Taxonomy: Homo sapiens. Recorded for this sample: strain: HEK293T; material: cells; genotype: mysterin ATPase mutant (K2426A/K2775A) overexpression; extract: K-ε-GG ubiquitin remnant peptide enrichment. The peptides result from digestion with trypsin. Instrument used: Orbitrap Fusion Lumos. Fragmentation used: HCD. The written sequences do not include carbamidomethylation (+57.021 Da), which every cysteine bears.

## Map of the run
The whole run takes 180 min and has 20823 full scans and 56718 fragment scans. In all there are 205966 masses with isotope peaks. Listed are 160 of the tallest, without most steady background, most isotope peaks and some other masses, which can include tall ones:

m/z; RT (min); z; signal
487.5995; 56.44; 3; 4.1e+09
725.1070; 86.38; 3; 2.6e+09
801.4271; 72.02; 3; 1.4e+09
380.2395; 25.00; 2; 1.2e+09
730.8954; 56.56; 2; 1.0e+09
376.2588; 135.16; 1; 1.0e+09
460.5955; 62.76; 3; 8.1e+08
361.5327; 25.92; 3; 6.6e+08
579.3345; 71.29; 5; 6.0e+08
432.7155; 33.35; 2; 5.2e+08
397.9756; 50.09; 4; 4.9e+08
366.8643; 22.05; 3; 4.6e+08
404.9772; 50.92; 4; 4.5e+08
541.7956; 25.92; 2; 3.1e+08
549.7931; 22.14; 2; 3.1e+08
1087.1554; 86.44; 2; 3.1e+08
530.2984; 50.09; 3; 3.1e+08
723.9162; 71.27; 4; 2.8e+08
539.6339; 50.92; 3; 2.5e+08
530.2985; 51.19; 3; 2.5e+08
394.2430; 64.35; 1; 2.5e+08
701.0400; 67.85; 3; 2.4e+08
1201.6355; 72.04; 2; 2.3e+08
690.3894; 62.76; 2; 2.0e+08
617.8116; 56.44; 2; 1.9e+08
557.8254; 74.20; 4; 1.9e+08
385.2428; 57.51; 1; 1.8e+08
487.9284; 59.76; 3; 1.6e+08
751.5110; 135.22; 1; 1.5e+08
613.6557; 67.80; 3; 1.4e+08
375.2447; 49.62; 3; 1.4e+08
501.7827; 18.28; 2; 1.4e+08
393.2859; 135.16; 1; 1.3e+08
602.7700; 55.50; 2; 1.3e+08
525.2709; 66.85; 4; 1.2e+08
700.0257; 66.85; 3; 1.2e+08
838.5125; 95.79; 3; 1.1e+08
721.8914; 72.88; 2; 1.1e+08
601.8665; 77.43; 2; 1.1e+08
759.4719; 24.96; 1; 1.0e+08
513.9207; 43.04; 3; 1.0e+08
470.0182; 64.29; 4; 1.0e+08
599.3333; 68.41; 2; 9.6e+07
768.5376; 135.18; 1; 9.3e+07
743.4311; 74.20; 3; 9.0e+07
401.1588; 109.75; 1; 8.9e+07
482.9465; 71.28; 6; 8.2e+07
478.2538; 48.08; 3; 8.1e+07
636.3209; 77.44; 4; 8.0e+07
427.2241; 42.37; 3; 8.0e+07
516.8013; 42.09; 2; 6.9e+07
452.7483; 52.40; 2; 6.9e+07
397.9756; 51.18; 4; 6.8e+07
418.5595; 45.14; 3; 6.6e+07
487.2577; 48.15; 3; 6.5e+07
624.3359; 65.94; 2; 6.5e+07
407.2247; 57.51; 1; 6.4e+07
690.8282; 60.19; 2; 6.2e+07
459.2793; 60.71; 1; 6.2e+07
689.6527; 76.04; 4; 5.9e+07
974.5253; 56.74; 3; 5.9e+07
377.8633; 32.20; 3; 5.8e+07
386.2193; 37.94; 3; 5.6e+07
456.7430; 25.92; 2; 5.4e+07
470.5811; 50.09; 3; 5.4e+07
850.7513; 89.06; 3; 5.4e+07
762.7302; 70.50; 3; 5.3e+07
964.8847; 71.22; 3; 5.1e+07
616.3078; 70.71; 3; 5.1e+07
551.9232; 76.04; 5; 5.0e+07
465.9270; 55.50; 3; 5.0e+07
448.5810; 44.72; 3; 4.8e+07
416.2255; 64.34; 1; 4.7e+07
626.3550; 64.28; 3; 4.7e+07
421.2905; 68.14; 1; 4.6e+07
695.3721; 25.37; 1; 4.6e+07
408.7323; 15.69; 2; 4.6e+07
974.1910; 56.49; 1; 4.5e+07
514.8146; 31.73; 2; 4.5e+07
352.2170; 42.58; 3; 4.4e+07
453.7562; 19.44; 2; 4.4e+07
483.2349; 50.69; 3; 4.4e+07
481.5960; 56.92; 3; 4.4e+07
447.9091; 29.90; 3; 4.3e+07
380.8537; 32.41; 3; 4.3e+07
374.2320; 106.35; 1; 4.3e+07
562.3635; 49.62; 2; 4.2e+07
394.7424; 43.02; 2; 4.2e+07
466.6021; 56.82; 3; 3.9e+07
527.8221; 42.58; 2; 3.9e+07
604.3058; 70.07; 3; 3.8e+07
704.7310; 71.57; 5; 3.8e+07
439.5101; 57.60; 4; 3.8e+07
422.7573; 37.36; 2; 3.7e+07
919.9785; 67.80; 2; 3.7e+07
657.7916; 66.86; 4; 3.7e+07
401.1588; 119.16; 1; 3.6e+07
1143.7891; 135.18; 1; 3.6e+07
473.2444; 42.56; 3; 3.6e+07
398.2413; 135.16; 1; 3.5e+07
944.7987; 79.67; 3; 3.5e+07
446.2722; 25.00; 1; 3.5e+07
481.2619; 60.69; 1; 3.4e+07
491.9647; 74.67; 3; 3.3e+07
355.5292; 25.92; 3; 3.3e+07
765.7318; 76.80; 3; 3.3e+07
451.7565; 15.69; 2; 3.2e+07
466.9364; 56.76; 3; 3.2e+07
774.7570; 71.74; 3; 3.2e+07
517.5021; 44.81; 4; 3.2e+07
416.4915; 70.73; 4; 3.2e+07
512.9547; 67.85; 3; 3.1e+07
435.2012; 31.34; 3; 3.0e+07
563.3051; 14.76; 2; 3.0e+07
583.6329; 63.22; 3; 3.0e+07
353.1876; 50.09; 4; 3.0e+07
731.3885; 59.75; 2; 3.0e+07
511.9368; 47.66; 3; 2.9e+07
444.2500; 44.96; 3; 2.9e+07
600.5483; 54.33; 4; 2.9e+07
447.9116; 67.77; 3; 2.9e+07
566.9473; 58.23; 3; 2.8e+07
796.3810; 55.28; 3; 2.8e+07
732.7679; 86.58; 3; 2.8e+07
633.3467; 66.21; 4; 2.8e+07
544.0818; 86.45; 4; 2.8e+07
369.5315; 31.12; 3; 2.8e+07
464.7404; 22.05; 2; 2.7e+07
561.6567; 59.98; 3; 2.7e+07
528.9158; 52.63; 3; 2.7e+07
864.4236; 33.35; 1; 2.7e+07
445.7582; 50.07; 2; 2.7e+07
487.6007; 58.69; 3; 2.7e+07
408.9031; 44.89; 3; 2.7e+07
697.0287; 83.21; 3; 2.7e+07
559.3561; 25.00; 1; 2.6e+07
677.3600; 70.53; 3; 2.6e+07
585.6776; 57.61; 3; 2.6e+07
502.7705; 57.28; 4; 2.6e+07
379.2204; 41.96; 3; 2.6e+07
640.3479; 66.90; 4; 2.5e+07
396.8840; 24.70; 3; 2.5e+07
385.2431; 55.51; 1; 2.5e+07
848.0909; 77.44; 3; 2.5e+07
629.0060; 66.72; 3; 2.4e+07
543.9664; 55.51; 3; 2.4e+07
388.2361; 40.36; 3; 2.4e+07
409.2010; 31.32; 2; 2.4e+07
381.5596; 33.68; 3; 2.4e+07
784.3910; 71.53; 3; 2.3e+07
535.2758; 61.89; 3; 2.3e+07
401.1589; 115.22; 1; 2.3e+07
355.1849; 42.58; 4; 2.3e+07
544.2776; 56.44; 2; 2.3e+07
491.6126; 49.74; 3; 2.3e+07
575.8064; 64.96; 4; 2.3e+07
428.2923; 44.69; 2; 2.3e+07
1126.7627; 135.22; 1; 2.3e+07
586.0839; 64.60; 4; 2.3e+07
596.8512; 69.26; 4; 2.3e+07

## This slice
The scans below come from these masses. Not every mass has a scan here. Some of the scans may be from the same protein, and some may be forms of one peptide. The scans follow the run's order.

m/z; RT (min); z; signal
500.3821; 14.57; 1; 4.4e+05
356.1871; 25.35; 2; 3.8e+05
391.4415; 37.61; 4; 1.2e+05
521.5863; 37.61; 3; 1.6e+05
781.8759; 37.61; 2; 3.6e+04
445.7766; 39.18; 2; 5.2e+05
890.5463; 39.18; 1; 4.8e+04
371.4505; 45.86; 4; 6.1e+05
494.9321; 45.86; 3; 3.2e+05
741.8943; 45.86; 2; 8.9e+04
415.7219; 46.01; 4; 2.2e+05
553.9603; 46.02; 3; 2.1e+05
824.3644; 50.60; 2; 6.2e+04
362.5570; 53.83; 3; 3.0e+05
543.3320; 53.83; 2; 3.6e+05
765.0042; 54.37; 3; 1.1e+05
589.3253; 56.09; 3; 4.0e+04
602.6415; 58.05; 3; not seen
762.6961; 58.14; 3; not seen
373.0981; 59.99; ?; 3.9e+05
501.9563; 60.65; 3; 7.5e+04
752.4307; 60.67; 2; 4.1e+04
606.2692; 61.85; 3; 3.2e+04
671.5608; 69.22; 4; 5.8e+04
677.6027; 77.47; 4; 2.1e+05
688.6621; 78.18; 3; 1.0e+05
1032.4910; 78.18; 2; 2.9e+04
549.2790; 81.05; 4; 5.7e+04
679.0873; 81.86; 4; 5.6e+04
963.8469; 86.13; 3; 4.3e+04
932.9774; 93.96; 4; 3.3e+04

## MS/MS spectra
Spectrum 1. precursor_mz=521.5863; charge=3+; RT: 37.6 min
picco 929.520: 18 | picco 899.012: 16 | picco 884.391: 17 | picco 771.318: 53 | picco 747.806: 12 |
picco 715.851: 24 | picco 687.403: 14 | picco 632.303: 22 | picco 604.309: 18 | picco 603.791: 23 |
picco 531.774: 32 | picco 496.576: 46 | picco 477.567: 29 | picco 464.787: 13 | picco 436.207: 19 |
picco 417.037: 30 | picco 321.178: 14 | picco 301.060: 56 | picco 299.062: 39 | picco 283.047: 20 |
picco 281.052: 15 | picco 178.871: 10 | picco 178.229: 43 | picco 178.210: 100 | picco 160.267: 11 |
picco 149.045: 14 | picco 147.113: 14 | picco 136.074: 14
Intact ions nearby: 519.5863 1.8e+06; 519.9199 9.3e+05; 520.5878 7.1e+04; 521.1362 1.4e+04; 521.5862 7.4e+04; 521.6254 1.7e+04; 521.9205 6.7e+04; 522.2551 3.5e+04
Sequence: EAVK[+114.0429]HIGYDDSSK
Confidence in the match: 0.99
From: S-adenosylmethionine synthase isoform type-2 (MAT2A, P31153)
Assignments:
picco 929.520: 18 (none) | picco 899.012: 16 (none) | picco 884.391: 17 (y8) | picco 771.318: 53 (y7) | picco 747.806: 12 (none) |
picco 715.851: 24 (none) | picco 687.403: 14 (none) | picco 632.303: 22 (y10²⁺) | picco 604.309: 18 (none) | picco 603.791: 23 (none) |
picco 531.774: 32 (none) | picco 496.576: 46 (none) | picco 477.567: 29 (none) | picco 464.787: 13 (none) | picco 436.207: 19 (y4) |
picco 417.037: 30 (none) | picco 321.178: 14 (y3) | picco 301.060: 56 (none) | picco 299.062: 39 (none) | picco 283.047: 20 (none) |
picco 281.052: 15 (none) | picco 178.871: 10 (none) | picco 178.229: 43 (none) | picco 178.210: 100 (none) | picco 160.267: 11 (none) |
picco 149.045: 14 (none) | picco 147.113: 14 (y1) | picco 136.074: 14 (Imm-Y)

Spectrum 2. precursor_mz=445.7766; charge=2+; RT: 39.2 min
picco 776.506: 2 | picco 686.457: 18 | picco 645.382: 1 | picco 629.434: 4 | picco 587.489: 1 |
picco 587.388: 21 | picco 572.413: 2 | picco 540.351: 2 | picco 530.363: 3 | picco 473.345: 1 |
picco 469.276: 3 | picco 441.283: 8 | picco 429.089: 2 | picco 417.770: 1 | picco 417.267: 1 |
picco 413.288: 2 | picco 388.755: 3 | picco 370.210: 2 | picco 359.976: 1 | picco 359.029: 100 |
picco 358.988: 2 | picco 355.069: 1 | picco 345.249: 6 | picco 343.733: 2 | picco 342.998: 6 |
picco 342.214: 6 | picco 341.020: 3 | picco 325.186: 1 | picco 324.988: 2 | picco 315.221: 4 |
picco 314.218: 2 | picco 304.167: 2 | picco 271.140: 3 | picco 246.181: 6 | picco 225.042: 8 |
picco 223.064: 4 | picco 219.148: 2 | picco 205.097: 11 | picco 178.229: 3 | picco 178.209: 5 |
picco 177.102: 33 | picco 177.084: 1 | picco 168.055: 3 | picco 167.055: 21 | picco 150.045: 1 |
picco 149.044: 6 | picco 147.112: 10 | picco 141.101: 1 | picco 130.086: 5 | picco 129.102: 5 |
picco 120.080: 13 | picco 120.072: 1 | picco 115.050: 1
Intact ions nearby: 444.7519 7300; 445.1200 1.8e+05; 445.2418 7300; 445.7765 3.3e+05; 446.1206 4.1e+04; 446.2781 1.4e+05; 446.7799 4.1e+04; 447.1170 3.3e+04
Sequence: GFVK[+114.0429]VVK
Confidence in the match: 0.99
From: Large ribosomal subunit protein uL18 (RPL5, P46777)
Assignments:
picco 776.506: 2 (none) | picco 686.457: 18 (y5) | picco 645.382: 1 (b5) | picco 629.434: 4 (none) | picco 587.489: 1 (none) |
picco 587.388: 21 (y4) | picco 572.413: 2 (none) | picco 540.351: 2 (int(VK[+114.0429]VV)) | picco 530.363: 3 (none) | picco 473.345: 1 (none) |
picco 469.276: 3 (none) | picco 441.283: 8 (int(VK[+114.0429]V)) | picco 429.089: 2 (none) | picco 417.770: 1 (y6²⁺ isotope) | picco 417.267: 1 (y6²⁺) |
picco 413.288: 2 (none) | picco 388.755: 3 (none) | picco 370.210: 2 (none) | picco 359.976: 1 (none) | picco 359.029: 100 (none) |
picco 358.988: 2 (none) | picco 355.069: 1 (none) | picco 345.249: 6 (y3) | picco 343.733: 2 (y5²⁺) | picco 342.998: 6 (none) |
picco 342.214: 6 (none) | picco 341.020: 3 (none) | picco 325.186: 1 (none) | picco 324.988: 2 (none) | picco 315.221: 4 (none) |
picco 314.218: 2 (none) | picco 304.167: 2 (b3) | picco 271.140: 3 (none) | picco 246.181: 6 (y2) | picco 225.042: 8 (none) |
picco 223.064: 4 (none) | picco 219.148: 2 (none) | picco 205.097: 11 (b2) | picco 178.229: 3 (none) | picco 178.209: 5 (none) |
picco 177.102: 33 (a2) | picco 177.084: 1 (none) | picco 168.055: 3 (none) | picco 167.055: 21 (none) | picco 150.045: 1 (none) |
picco 149.044: 6 (none) | picco 147.112: 10 (y1) | picco 141.101: 1 (none) | picco 130.086: 5 (y1-NH3) | picco 129.102: 5 (y1-H2O) |
picco 120.080: 13 (Imm-F) | picco 120.072: 1 (none) | picco 115.050: 1 (none)

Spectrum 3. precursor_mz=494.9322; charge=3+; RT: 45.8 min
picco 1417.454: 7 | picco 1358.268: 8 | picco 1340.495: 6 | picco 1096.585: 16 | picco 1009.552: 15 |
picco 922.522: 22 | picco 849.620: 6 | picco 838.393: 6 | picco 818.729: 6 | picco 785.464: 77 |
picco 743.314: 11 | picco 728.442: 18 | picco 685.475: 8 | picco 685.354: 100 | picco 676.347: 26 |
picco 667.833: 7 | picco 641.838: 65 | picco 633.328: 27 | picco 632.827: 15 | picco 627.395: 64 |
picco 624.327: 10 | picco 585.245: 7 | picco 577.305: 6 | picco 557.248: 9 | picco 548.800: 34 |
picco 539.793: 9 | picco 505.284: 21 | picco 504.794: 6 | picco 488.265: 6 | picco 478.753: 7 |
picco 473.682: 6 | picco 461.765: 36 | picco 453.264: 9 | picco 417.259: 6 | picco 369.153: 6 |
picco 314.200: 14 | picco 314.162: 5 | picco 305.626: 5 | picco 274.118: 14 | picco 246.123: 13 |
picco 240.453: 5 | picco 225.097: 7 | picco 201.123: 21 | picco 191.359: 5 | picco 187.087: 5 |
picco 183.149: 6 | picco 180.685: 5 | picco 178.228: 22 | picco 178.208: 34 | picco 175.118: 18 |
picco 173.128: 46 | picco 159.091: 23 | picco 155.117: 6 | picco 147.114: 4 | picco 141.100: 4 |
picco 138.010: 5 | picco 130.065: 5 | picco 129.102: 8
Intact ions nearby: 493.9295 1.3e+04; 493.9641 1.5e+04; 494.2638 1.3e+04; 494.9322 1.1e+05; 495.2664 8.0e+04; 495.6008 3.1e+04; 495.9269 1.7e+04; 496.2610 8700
Sequence: LSWSSHGTPLK[+114.0429]R
Confidence in the match: 0.99
From: Ubiquitin carboxyl-terminal hydrolase 30 (USP30, Q70CQ3)
Assignments:
picco 1417.454: 7 (none) | picco 1358.268: 8 (none) | picco 1340.495: 6 (none) | picco 1096.585: 16 (y9) | picco 1009.552: 15 (y8) |
picco 922.522: 22 (y7) | picco 849.620: 6 (none) | picco 838.393: 6 (b8-H2O) | picco 818.729: 6 (none) | picco 785.464: 77 (y6) |
picco 743.314: 11 (none) | picco 728.442: 18 (y5) | picco 685.475: 8 (none) | picco 685.354: 100 (y11²⁺) | picco 676.347: 26 (y11-H2O²⁺) |
picco 667.833: 7 (none) | picco 641.838: 65 (y10²⁺) | picco 633.328: 27 (y10-NH3²⁺) | picco 632.827: 15 (y10-H2O²⁺) | picco 627.395: 64 (y4) |
picco 624.327: 10 (none) | picco 585.245: 7 (none) | picco 577.305: 6 (none) | picco 557.248: 9 (none) | picco 548.800: 34 (y9²⁺) |
picco 539.793: 9 (y9-H2O²⁺) | picco 505.284: 21 (y8²⁺) | picco 504.794: 6 (none) | picco 488.265: 6 (none) | picco 478.753: 7 (none) |
picco 473.682: 6 (none) | picco 461.765: 36 (y7²⁺) | picco 453.264: 9 (none) | picco 417.259: 6 (y2) | picco 369.153: 6 (int(SSHG)) |
picco 314.200: 14 (y4²⁺) | picco 314.162: 5 (none) | picco 305.626: 5 (none) | picco 274.118: 14 (int(SW)) | picco 246.123: 13 (int(SW-CO)) |
picco 240.453: 5 (none) | picco 225.097: 7 (int(SH)) | picco 201.123: 21 (b2) | picco 191.359: 5 (none) | picco 187.087: 5 (none) |
picco 183.149: 6 (none) | picco 180.685: 5 (none) | picco 178.228: 22 (none) | picco 178.208: 34 (none) | picco 175.118: 18 (y1) |
picco 173.128: 46 (a2) | picco 159.091: 23 (Imm-W) | picco 155.117: 6 (none) | picco 147.114: 4 (none) | picco 141.100: 4 (none) |
picco 138.010: 5 (none) | picco 130.065: 5 (none) | picco 129.102: 8 (none)

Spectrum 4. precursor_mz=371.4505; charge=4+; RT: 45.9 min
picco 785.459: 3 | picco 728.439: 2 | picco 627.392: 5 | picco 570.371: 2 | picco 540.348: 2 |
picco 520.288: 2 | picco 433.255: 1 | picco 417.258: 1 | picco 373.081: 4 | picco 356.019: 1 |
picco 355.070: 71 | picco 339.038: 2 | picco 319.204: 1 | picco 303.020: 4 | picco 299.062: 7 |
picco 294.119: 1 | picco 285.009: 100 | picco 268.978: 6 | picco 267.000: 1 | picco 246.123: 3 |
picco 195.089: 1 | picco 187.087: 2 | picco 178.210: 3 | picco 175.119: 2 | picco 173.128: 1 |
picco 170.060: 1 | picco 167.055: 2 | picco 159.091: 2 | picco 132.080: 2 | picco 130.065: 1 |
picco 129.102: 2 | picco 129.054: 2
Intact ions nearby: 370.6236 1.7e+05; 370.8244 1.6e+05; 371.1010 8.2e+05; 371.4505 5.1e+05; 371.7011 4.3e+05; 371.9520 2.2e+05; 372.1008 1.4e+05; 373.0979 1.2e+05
The same neutral mass as scan 3, in a different charge state and at about the same time. The peaks in common include scan 3's y1, y2, y4, y5 and y6.
Sequence: LSWSSHGTPLK[+114.0429]R
Confidence in the match: 0.90
From: Ubiquitin carboxyl-terminal hydrolase 30 (USP30, Q70CQ3)
Assignments:
picco 785.459: 3 (y6) | picco 728.439: 2 (y5) | picco 627.392: 5 (y4) | picco 570.371: 2 (none) | picco 540.348: 2 (none) |
picco 520.288: 2 (none) | picco 433.255: 1 (none) | picco 417.258: 1 (y2) | picco 373.081: 4 (none) | picco 356.019: 1 (none) |
picco 355.070: 71 (none) | picco 339.038: 2 (none) | picco 319.204: 1 (none) | picco 303.020: 4 (none) | picco 299.062: 7 (none) |
picco 294.119: 1 (none) | picco 285.009: 100 (none) | picco 268.978: 6 (none) | picco 267.000: 1 (none) | picco 246.123: 3 (none) |
picco 195.089: 1 (none) | picco 187.087: 2 (none) | picco 178.210: 3 (none) | picco 175.119: 2 (y1) | picco 173.128: 1 (a2) |
picco 170.060: 1 (none) | picco 167.055: 2 (none) | picco 159.091: 2 (Imm-W) | picco 132.080: 2 (none) | picco 130.065: 1 (none) |
picco 129.102: 2 (none) | picco 129.054: 2 (none)

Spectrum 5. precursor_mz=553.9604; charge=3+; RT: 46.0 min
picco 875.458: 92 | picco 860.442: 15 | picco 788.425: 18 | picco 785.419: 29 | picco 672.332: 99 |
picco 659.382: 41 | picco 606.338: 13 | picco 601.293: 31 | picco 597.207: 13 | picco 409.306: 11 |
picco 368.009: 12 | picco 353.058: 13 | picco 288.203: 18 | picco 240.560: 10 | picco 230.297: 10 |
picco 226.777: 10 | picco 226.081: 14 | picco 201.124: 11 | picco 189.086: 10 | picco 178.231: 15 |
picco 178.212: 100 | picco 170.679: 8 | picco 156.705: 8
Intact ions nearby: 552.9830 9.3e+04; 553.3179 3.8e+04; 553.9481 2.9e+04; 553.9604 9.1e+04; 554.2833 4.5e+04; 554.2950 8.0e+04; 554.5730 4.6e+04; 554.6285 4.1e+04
Sequence: IDRTDAISEEK[+114.0429]LR
Confidence in the match: 0.99
From: Small COPII coat GTPase SAR1A (SAR1A, Q9NR31)
Assignments:
picco 875.458: 92 (y6) | picco 860.442: 15 (none) | picco 788.425: 18 (y5) | picco 785.419: 29 (b7) | picco 672.332: 99 (b6) |
picco 659.382: 41 (y4) | picco 606.338: 13 (none) | picco 601.293: 31 (b5) | picco 597.207: 13 (none) | picco 409.306: 11 (none) |
picco 368.009: 12 (none) | picco 353.058: 13 (none) | picco 288.203: 18 (y2) | picco 240.560: 10 (none) | picco 230.297: 10 (none) |
picco 226.777: 10 (none) | picco 226.081: 14 (none) | picco 201.124: 11 (a2) | picco 189.086: 10 (none) | picco 178.231: 15 (none) |
picco 178.212: 100 (none) | picco 170.679: 8 (none) | picco 156.705: 8 (none)

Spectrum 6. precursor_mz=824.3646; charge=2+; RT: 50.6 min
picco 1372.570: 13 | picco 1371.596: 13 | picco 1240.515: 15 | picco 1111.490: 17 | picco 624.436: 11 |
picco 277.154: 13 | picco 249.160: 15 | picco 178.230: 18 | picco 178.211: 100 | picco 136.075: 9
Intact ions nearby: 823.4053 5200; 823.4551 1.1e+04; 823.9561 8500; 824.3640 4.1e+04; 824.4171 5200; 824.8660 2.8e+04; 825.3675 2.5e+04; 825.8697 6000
Sequence: YLMEEDEDAYK[+114.0429]K
Confidence in the match: 0.80
Other contenders: YLMEEDEDAYKK[+114.0429] (0.10)
From: Large ribosomal subunit protein uL18 (RPL5, P46777)
Assignments for the first candidate:
picco 1372.570: 13 (none) | picco 1371.596: 13 (y10) | picco 1240.515: 15 (y9) | picco 1111.490: 17 (y8) | picco 624.436: 11 (none) |
picco 277.154: 13 (b2) | picco 249.160: 15 (a2) | picco 178.230: 18 (none) | picco 178.211: 100 (none) | picco 136.075: 9 (Imm-Y)

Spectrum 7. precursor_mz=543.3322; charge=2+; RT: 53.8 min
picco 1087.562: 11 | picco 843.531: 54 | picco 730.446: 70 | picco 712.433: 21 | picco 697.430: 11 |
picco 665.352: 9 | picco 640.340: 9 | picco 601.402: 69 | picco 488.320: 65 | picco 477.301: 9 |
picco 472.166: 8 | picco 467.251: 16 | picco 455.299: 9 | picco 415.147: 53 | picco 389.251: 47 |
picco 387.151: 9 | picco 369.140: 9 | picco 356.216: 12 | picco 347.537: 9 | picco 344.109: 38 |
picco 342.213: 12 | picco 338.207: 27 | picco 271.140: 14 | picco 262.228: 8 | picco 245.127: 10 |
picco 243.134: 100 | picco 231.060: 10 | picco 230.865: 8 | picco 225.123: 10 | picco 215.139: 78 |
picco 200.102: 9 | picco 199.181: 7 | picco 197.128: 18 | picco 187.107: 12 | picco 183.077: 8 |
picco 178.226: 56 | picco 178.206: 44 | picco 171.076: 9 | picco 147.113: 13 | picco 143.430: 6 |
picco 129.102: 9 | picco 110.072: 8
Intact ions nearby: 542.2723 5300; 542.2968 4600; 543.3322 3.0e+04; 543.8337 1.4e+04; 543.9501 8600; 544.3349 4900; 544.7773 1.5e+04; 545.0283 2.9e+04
Sequence: ELLEIVK[+114.0429]K
Confidence in the match: 0.99
From: S-adenosylmethionine synthase isoform type-2 (MAT2A, P31153)
Assignments:
picco 1087.562: 11 (none) | picco 843.531: 54 (y6) | picco 730.446: 70 (y5) | picco 712.433: 21 (y5-H2O) | picco 697.430: 11 (none) |
picco 665.352: 9 (none) | picco 640.340: 9 (none) | picco 601.402: 69 (y4) | picco 488.320: 65 (y3) | picco 477.301: 9 (none) |
picco 472.166: 8 (none) | picco 467.251: 16 (b4-H2O) | picco 455.299: 9 (int(IVK[+114.0429])) | picco 415.147: 53 (none) | picco 389.251: 47 (y2) |
picco 387.151: 9 (none) | picco 369.140: 9 (none) | picco 356.216: 12 (b3) | picco 347.537: 9 (none) | picco 344.109: 38 (none) |
picco 342.213: 12 (int(VK[+114.0429])) | picco 338.207: 27 (b3-H2O) | picco 271.140: 14 (none) | picco 262.228: 8 (none) | picco 245.127: 10 (none) |
picco 243.134: 100 (b2) | picco 231.060: 10 (none) | picco 230.865: 8 (none) | picco 225.123: 10 (b2-H2O) | picco 215.139: 78 (a2) |
picco 200.102: 9 (none) | picco 199.181: 7 (none) | picco 197.128: 18 (none) | picco 187.107: 12 (none) | picco 183.077: 8 (none) |
picco 178.226: 56 (none) | picco 178.206: 44 (none) | picco 171.076: 9 (none) | picco 147.113: 13 (y1) | picco 143.430: 6 (none) |
picco 129.102: 9 (y1-H2O) | picco 110.072: 8 (none)

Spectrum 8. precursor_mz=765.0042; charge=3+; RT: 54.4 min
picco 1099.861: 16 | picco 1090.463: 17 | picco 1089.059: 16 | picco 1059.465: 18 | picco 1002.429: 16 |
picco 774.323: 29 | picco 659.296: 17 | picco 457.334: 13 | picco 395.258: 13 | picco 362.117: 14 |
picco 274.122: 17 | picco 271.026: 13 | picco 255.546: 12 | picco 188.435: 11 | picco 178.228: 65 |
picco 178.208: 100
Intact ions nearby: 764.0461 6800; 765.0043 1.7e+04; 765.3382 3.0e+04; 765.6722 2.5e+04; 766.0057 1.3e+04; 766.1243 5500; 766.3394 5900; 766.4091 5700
Sequence: LCFK[+114.0429]ENAEQGEVDMESHR
Confidence in the match: 0.90
From: CD99 antigen (CD99, P14209)
Assignments:
picco 1099.861: 16 (none) | picco 1090.463: 17 (y17²⁺) | picco 1089.059: 16 (none) | picco 1059.465: 18 (y9) | picco 1002.429: 16 (y8) |
picco 774.323: 29 (y6) | picco 659.296: 17 (y5) | picco 457.334: 13 (none) | picco 395.258: 13 (none) | picco 362.117: 14 (none) |
picco 274.122: 17 (b2) | picco 271.026: 13 (none) | picco 255.546: 12 (none) | picco 188.435: 11 (none) | picco 178.228: 65 (none) |
picco 178.208: 100 (none)

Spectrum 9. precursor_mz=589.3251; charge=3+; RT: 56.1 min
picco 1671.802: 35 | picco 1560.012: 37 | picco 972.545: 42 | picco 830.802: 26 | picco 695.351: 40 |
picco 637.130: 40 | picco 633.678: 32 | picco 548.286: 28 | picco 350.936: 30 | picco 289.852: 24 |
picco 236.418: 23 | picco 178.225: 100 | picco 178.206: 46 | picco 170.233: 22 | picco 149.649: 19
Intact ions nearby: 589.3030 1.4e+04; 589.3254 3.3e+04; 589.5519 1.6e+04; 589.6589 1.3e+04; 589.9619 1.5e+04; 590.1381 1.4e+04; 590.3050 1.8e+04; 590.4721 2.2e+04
Sequence: RVEYFVDK[+114.0429]QLQVK
Confidence in the match: 0.65
Other contenders: RVEYFVDKQLQVK[+114.0429] (0.25)
From: RCC1 domain-containing protein 1 (RCCD1, A6NED2)
Assignments for the first candidate:
picco 1671.802: 35 (none) | picco 1560.012: 37 (none) | picco 972.545: 42 (y7) | picco 830.802: 26 (none) | picco 695.351: 40 (b5) |
picco 637.130: 40 (none) | picco 633.678: 32 (none) | picco 548.286: 28 (b4) | picco 350.936: 30 (none) | picco 289.852: 24 (none) |
picco 236.418: 23 (none) | picco 178.225: 100 (none) | picco 178.206: 46 (none) | picco 170.233: 22 (none) | picco 149.649: 19 (none)

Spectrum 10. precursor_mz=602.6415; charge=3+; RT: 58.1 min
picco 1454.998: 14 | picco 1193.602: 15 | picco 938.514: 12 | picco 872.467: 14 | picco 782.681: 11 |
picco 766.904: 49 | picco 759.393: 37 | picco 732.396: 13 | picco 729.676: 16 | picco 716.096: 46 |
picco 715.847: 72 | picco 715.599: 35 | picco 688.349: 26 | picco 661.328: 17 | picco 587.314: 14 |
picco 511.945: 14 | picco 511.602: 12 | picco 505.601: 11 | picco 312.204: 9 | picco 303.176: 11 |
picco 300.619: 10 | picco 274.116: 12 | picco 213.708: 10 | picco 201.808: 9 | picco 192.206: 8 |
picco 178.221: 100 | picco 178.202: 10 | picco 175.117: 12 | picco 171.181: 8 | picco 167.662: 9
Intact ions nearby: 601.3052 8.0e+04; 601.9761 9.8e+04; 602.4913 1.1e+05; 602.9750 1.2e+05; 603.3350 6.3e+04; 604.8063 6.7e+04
Sequence: WSPK[+114.0429]GTYLATFHQR
Confidence in the match: 0.99
From: Eukaryotic translation initiation factor 3 subunit B (EIF3B, P55884)
Assignments:
picco 1454.998: 14 (none) | picco 1193.602: 15 (y10) | picco 938.514: 12 (none) | picco 872.467: 14 (y7) | picco 782.681: 11 (none) |
picco 766.904: 49 (y12²⁺) | picco 759.393: 37 (y6) | picco 732.396: 13 (none) | picco 729.676: 16 (none) | picco 716.096: 46 (none) |
picco 715.847: 72 (none) | picco 715.599: 35 (none) | picco 688.349: 26 (y5) | picco 661.328: 17 (int(PK[+114.0429]GTY)) | picco 587.314: 14 (y4) |
picco 511.945: 14 (none) | picco 511.602: 12 (y12³⁺) | picco 505.601: 11 (none) | picco 312.204: 9 (none) | picco 303.176: 11 (y2) |
picco 300.619: 10 (none) | picco 274.116: 12 (b2) | picco 213.708: 10 (none) | picco 201.808: 9 (none) | picco 192.206: 8 (none) |
picco 178.221: 100 (none) | picco 178.202: 10 (none) | picco 175.117: 12 (y1) | picco 171.181: 8 (none) | picco 167.662: 9 (none)

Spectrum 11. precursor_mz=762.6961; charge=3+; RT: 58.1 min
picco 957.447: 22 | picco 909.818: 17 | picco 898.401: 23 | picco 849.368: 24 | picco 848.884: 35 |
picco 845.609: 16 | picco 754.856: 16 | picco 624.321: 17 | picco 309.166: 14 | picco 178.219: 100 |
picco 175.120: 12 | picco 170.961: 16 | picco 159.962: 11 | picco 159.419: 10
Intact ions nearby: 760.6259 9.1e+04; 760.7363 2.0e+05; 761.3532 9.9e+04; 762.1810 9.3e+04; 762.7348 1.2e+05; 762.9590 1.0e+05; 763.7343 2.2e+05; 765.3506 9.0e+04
Sequence: FTK[+114.0429]VCEALEHGHVEWSSR
Confidence in the match: 0.60
Other contenders: none of these (0.40)
From: Prolyl 3-hydroxylase OGFOD1 (OGFOD1, Q8N543), if the peptide is right
Assignments:
picco 957.447: 22 (y8) | picco 909.818: 17 (none) | picco 898.401: 23 (y15²⁺) | picco 849.368: 24 (none) | picco 848.884: 35 (y14²⁺) |
picco 845.609: 16 (none) | picco 754.856: 16 (none) | picco 624.321: 17 (none) | picco 309.166: 14 (none) | picco 178.219: 100 (none) |
picco 175.120: 12 (y1) | picco 170.961: 16 (none) | picco 159.962: 11 (none) | picco 159.419: 10 (none)

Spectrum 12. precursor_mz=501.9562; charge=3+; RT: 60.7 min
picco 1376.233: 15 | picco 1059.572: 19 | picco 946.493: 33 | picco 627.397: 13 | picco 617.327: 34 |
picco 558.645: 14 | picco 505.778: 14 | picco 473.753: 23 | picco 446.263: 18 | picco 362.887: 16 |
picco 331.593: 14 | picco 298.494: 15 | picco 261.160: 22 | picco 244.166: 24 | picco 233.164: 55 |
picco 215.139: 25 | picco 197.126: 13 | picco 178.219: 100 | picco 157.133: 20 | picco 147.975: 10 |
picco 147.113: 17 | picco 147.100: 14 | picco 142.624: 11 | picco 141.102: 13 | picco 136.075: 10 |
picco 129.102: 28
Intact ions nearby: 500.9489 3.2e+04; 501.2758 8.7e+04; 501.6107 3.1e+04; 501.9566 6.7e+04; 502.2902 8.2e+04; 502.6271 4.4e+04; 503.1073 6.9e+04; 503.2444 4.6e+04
Sequence: FLALISK[+114.0429]ASNTPK
Confidence in the match: 0.99
From: LisH domain-containing protein ARMC9 (ARMC9, Q7Z3E5)
Assignments:
picco 1376.233: 15 (none) | picco 1059.572: 19 (y9) | picco 946.493: 33 (y8) | picco 627.397: 13 (b6-H2O) | picco 617.327: 34 (y6) |
picco 558.645: 14 (none) | picco 505.778: 14 (none) | picco 473.753: 23 (y8²⁺) | picco 446.263: 18 (none) | picco 362.887: 16 (none) |
picco 331.593: 14 (none) | picco 298.494: 15 (none) | picco 261.160: 22 (b2) | picco 244.166: 24 (y2) | picco 233.164: 55 (a2) |
picco 215.139: 25 (none) | picco 197.126: 13 (none) | picco 178.219: 100 (none) | picco 157.133: 20 (none) | picco 147.975: 10 (none) |
picco 147.113: 17 (y1) | picco 147.100: 14 (none) | picco 142.624: 11 (none) | picco 141.102: 13 (none) | picco 136.075: 10 (none) |
picco 129.102: 28 (y1-H2O)

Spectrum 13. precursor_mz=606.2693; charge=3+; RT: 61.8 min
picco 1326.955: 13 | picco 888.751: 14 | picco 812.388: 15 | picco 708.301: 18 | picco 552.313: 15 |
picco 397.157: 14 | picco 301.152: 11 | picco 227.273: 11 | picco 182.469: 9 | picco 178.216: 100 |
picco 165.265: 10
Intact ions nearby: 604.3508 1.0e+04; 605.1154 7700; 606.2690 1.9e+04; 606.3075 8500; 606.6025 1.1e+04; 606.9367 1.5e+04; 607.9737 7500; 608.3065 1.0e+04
Sequence: NSVTPDMMEEMYK[+114.0429]K
Confidence in the match: 0.85
Other contenders: none of these (0.15)
From: Large ribosomal subunit protein uL18 (RPL5, P46777)
Assignments:
picco 1326.955: 13 (none) | picco 888.751: 14 (none) | picco 812.388: 15 (y5) | picco 708.301: 18 (y10²⁺) | picco 552.313: 15 (y3) |
picco 397.157: 14 (none) | picco 301.152: 11 (b3) | picco 227.273: 11 (none) | picco 182.469: 9 (none) | picco 178.216: 100 (none) |
picco 165.265: 10 (none)

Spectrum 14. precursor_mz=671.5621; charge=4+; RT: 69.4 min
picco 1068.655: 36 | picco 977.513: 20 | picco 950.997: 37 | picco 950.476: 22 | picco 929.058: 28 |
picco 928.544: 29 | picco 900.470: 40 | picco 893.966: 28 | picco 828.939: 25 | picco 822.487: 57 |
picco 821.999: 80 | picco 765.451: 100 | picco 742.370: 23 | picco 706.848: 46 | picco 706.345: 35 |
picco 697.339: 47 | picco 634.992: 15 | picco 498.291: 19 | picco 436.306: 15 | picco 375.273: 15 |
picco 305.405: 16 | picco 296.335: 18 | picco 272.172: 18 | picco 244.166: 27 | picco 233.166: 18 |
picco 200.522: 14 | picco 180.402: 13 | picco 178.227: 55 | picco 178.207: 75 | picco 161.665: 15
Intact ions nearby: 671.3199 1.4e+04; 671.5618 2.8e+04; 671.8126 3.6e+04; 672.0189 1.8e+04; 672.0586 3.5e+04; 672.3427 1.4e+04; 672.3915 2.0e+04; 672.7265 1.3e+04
Sequence: ATFHTPFSHLGQSPEGCSSYTFPK
Confidence in the match: 0.60
Other contenders: none of these (0.40)
From: Enoyl-CoA delta isomerase 2 (ECI2, O75521), if the peptide is right
Assignments:
picco 1068.655: 36 (none) | picco 977.513: 20 (none) | picco 950.997: 37 (none) | picco 950.476: 22 (none) | picco 929.058: 28 (none) |
picco 928.544: 29 (none) | picco 900.470: 40 (none) | picco 893.966: 28 (none) | picco 828.939: 25 (none) | picco 822.487: 57 (none) |
picco 821.999: 80 (none) | picco 765.451: 100 (none) | picco 742.370: 23 (y6) | picco 706.848: 46 (b13²⁺ isotope) | picco 706.345: 35 (b13²⁺) |
picco 697.339: 47 (b13-H2O²⁺) | picco 634.992: 15 (none) | picco 498.291: 19 (none) | picco 436.306: 15 (none) | picco 375.273: 15 (none) |
picco 305.405: 16 (none) | picco 296.335: 18 (none) | picco 272.172: 18 (none) | picco 244.166: 27 (y2) | picco 233.166: 18 (none) |
picco 200.522: 14 (none) | picco 180.402: 13 (none) | picco 178.227: 55 (none) | picco 178.207: 75 (none) | picco 161.665: 15 (none)

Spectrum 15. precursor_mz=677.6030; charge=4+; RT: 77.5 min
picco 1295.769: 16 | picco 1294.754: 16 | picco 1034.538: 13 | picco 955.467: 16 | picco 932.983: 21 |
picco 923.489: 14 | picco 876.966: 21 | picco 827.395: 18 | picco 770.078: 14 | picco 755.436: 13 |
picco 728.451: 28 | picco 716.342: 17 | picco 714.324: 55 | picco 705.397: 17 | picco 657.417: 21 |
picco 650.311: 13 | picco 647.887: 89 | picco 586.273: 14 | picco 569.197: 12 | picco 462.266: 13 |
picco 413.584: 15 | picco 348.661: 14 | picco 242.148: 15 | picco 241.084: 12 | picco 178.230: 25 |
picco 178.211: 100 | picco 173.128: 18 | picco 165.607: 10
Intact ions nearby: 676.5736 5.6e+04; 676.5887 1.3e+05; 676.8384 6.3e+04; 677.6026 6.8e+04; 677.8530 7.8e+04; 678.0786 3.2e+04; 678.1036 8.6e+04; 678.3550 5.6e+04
Sequence: IPQCSQLQEDVDPQK[+114.0429]VAFLLHK
Confidence in the match: 0.90
From: Centromere protein L (CENPL, Q8N0S6)
Assignments:
picco 1295.769: 16 (none) | picco 1294.754: 16 (y10) | picco 1034.538: 13 (none) | picco 955.467: 16 (b8) | picco 932.983: 21 (none) |
picco 923.489: 14 (none) | picco 876.966: 21 (y14²⁺) | picco 827.395: 18 (b7) | picco 770.078: 14 (none) | picco 755.436: 13 (none) |
picco 728.451: 28 (y6) | picco 716.342: 17 (none) | picco 714.324: 55 (b6) | picco 705.397: 17 (y11²⁺) | picco 657.417: 21 (y5) |
picco 650.311: 13 (none) | picco 647.887: 89 (y10²⁺) | picco 586.273: 14 (b5) | picco 569.197: 12 (none) | picco 462.266: 13 (none) |
picco 413.584: 15 (none) | picco 348.661: 14 (none) | picco 242.148: 15 (int(QL)) | picco 241.084: 12 (none) | picco 178.230: 25 (none) |
picco 178.211: 100 (none) | picco 173.128: 18 (none) | picco 165.607: 10 (none)

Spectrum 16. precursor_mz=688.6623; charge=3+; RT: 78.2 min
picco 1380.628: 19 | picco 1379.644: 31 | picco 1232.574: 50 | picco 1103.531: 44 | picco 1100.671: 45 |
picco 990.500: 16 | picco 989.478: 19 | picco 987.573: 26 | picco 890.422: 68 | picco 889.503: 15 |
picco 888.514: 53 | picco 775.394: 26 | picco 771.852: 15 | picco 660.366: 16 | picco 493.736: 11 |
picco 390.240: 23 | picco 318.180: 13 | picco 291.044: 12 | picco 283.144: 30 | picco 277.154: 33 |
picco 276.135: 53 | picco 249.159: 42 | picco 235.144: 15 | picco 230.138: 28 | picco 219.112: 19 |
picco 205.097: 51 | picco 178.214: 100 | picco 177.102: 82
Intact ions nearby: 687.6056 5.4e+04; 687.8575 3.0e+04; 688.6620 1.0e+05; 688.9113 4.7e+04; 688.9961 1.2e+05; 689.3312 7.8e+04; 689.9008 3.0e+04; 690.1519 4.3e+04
Sequence: GFAFVYFENVDDAK[+114.0429]EAK
Confidence in the match: 0.95
From: Transformer-2 protein homolog beta (TRA2B, P62995)
Assignments:
picco 1380.628: 19 (none) | picco 1379.644: 31 (y11) | picco 1232.574: 50 (y10) | picco 1103.531: 44 (y9) | picco 1100.671: 45 (none) |
picco 990.500: 16 (none) | picco 989.478: 19 (none) | picco 987.573: 26 (none) | picco 890.422: 68 (y7) | picco 889.503: 15 (none) |
picco 888.514: 53 (none) | picco 775.394: 26 (y6) | picco 771.852: 15 (y12²⁺) | picco 660.366: 16 (y5) | picco 493.736: 11 (none) |
picco 390.240: 23 (none) | picco 318.180: 13 (int(AFV)) | picco 291.044: 12 (none) | picco 283.144: 30 (none) | picco 277.154: 33 (none) |
picco 276.135: 53 (b3) | picco 249.159: 42 (none) | picco 235.144: 15 (none) | picco 230.138: 28 (none) | picco 219.112: 19 (int(FA)) |
picco 205.097: 51 (b2) | picco 178.214: 100 (none) | picco 177.102: 82 (a2)

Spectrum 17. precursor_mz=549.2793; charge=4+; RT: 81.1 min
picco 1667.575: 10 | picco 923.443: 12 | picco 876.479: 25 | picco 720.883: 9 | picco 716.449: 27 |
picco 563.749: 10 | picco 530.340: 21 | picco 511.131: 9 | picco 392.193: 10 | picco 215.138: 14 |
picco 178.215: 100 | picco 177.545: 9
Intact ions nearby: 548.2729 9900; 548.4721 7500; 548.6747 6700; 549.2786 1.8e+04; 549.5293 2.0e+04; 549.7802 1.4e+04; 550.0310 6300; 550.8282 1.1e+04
Sequence: ELNARPMEVFMCSVLK[+114.0429]R
Confidence in the match: 0.60
Other contenders: none of these (0.40)
From: Small COPII coat GTPase SAR1A (SAR1A, Q9NR31), if the peptide is right
Assignments:
picco 1667.575: 10 (none) | picco 923.443: 12 (b8-H2O) | picco 876.479: 25 (y6) | picco 720.883: 9 (none) | picco 716.449: 27 (y5) |
picco 563.749: 10 (none) | picco 530.340: 21 (y3) | picco 511.131: 9 (none) | picco 392.193: 10 (none) | picco 215.138: 14 (a2) |
picco 178.215: 100 (none) | picco 177.545: 9 (none)

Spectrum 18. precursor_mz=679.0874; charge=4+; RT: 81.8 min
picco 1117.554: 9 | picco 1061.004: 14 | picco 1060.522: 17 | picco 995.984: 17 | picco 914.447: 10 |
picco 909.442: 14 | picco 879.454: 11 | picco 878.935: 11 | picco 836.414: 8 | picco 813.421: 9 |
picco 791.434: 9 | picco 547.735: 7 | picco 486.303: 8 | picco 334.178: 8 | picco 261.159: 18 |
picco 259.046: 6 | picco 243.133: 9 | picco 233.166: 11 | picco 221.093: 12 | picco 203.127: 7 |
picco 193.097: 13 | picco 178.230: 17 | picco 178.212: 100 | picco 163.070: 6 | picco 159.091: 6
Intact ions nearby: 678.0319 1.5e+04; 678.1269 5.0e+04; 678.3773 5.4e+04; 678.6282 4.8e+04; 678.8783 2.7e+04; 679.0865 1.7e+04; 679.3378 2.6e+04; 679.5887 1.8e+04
Sequence: GYIFLEYASPAHAVDAVK[+114.0429]NADGYK
Confidence in the match: 0.80
Other contenders: GYIFLEYASPAHAVDAVKNADGYK[+114.0429] (0.10)
From: Eukaryotic translation initiation factor 3 subunit B (EIF3B, P55884)
Assignments for the first candidate:
picco 1117.554: 9 (none) | picco 1061.004: 14 (none) | picco 1060.522: 17 (y19²⁺) | picco 995.984: 17 (y18²⁺) | picco 914.447: 10 (y17²⁺) |
picco 909.442: 14 (y7) | picco 879.454: 11 (none) | picco 878.935: 11 (y16²⁺) | picco 836.414: 8 (none) | picco 813.421: 9 (none) |
picco 791.434: 9 (none) | picco 547.735: 7 (none) | picco 486.303: 8 (none) | picco 334.178: 8 (b3) | picco 261.159: 18 (none) |
picco 259.046: 6 (none) | picco 243.133: 9 (none) | picco 233.166: 11 (none) | picco 221.093: 12 (b2) | picco 203.127: 7 (none) |
picco 193.097: 13 (a2) | picco 178.230: 17 (none) | picco 178.212: 100 (none) | picco 163.070: 6 (none) | picco 159.091: 6 (none)

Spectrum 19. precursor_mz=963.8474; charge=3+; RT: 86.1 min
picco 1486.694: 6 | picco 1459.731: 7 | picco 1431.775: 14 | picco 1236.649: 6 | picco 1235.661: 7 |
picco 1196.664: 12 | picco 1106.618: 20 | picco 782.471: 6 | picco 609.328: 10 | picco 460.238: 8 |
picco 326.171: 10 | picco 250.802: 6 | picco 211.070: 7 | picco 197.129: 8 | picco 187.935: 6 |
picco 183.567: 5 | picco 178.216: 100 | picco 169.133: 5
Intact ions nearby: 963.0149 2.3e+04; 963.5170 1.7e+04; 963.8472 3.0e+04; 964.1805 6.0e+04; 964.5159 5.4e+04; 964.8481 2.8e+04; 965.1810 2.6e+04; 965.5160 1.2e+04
Sequence: DFPVESVK[+114.0429]LTEVPVEPVLTVHPESK
Confidence in the match: 0.60
Other contenders: none of these (0.40)
From: Pinin (PNN, Q9H307), if the peptide is right
Assignments:
picco 1486.694: 6 (none) | picco 1459.731: 7 (none) | picco 1431.775: 14 (y13) | picco 1236.649: 6 (none) | picco 1235.661: 7 (y11) |
picco 1196.664: 12 (none) | picco 1106.618: 20 (y10) | picco 782.471: 6 (none) | picco 609.328: 10 (y11-H2O²⁺) | picco 460.238: 8 (y4) |
picco 326.171: 10 (int(PVE)) | picco 250.802: 6 (none) | picco 211.070: 7 (none) | picco 197.129: 8 (none) | picco 187.935: 6 (none) |
picco 183.567: 5 (none) | picco 178.216: 100 (none) | picco 169.133: 5 (none)

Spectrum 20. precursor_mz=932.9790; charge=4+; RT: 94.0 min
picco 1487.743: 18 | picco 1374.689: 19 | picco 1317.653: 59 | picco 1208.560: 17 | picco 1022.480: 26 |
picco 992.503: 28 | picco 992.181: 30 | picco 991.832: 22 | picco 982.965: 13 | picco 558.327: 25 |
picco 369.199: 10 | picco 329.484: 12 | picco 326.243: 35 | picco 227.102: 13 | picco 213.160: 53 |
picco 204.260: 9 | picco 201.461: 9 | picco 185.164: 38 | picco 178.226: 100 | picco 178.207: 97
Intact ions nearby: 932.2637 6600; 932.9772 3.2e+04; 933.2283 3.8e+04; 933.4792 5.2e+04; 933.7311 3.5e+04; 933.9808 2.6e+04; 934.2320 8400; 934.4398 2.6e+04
Sequence: VLIVSEDPELPYMRPPLSK[+114.0429]ELWFSDDPNVTK
Confidence in the match: 0.60
Other contenders: none of these (0.40)
From: Apoptosis-inducing factor 1, mitochondrial (AIFM1, O95831), if the peptide is right
Assignments:
picco 1487.743: 18 (none) | picco 1374.689: 19 (none) | picco 1317.653: 59 (y21²⁺) | picco 1208.560: 17 (y10) | picco 1022.480: 26 (y9) |
picco 992.503: 28 (none) | picco 992.181: 30 (none) | picco 991.832: 22 (y24³⁺) | picco 982.965: 13 (none) | picco 558.327: 25 (y5) |
picco 369.199: 10 (none) | picco 329.484: 12 (none) | picco 326.243: 35 (b3) | picco 227.102: 13 (int(PE)) | picco 213.160: 53 (b2) |
picco 204.260: 9 (none) | picco 201.461: 9 (none) | picco 185.164: 38 (a2) | picco 178.226: 100 (none) | picco 178.207: 97 (none)

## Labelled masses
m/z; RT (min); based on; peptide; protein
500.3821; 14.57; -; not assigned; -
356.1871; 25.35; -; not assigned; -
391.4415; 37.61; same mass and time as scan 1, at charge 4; EAVK[+114.0429]HIGYDDSSK; MAT2A
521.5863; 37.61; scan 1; EAVK[+114.0429]HIGYDDSSK; MAT2A
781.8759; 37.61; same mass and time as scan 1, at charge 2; EAVK[+114.0429]HIGYDDSSK; MAT2A
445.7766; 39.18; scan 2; GFVK[+114.0429]VVK; RPL5
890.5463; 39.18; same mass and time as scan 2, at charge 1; GFVK[+114.0429]VVK; RPL5
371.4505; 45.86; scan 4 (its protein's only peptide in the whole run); LSWSSHGTPLK[+114.0429]R; USP30 (rests on one peptide)
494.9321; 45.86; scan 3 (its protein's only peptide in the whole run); LSWSSHGTPLK[+114.0429]R; USP30 (rests on one peptide)
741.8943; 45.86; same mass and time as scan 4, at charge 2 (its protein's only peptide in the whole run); LSWSSHGTPLK[+114.0429]R; USP30 (rests on one peptide)
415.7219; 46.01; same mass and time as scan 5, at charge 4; IDRTDAISEEK[+114.0429]LR; SAR1A
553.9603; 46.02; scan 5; IDRTDAISEEK[+114.0429]LR; SAR1A
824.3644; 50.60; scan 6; YLMEEDEDAYK[+114.0429]K (site uncertain); RPL5
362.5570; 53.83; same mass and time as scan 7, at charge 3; ELLEIVK[+114.0429]K; MAT2A
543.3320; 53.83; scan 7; ELLEIVK[+114.0429]K; MAT2A
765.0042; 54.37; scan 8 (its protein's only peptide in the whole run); LCFK[+114.0429]ENAEQGEVDMESHR; CD99 (rests on one peptide)
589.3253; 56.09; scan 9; RVEYFVDK[+114.0429]QLQVK (site uncertain); RCCD1
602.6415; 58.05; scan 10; WSPK[+114.0429]GTYLATFHQR; EIF3B
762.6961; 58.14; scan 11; FTK[+114.0429]VCEALEHGHVEWSSR (uncertain); OGFOD1, if the peptide is right
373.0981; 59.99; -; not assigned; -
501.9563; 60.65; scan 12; FLALISK[+114.0429]ASNTPK; ARMC9
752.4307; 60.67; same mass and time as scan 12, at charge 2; FLALISK[+114.0429]ASNTPK; ARMC9
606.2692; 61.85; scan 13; NSVTPDMMEEMYK[+114.0429]K; RPL5
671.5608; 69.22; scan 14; ATFHTPFSHLGQSPEGCSSYTFPK (uncertain); ECI2, if the peptide is right
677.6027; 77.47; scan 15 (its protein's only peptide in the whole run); IPQCSQLQEDVDPQK[+114.0429]VAFLLHK; CENPL (rests on one peptide)
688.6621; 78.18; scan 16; GFAFVYFENVDDAK[+114.0429]EAK; TRA2B
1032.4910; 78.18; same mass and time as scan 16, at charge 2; GFAFVYFENVDDAK[+114.0429]EAK; TRA2B
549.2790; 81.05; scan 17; ELNARPMEVFMCSVLK[+114.0429]R (uncertain); SAR1A, if the peptide is right
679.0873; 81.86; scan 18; GYIFLEYASPAHAVDAVK[+114.0429]NADGYK (site uncertain); EIF3B
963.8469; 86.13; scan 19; DFPVESVK[+114.0429]LTEVPVEPVLTVHPESK (uncertain); PNN, if the peptide is right
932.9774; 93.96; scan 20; VLIVSEDPELPYMRPPLSK[+114.0429]ELWFSDDPNVTK (uncertain); AIFM1, if the peptide is right

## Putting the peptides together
- Scans 1 and 7: 2 peptides of S-adenosylmethionine synthase isoform type-2 (MAT2A, P31153). These scans cover residues 85-97 and 344-351 of its 395 residues.
- Scans 2, 6 and 13: 3 peptides of Large ribosomal subunit protein uL18 (RPL5, P46777). These scans cover residues 2-8, 210-221 and 229-242 of its 297 residues.
- Scans 10 and 18: 2 peptides of Eukaryotic translation initiation factor 3 subunit B (EIF3B, P55884). These scans cover residues 231-254 and 342-355 of its 814 residues.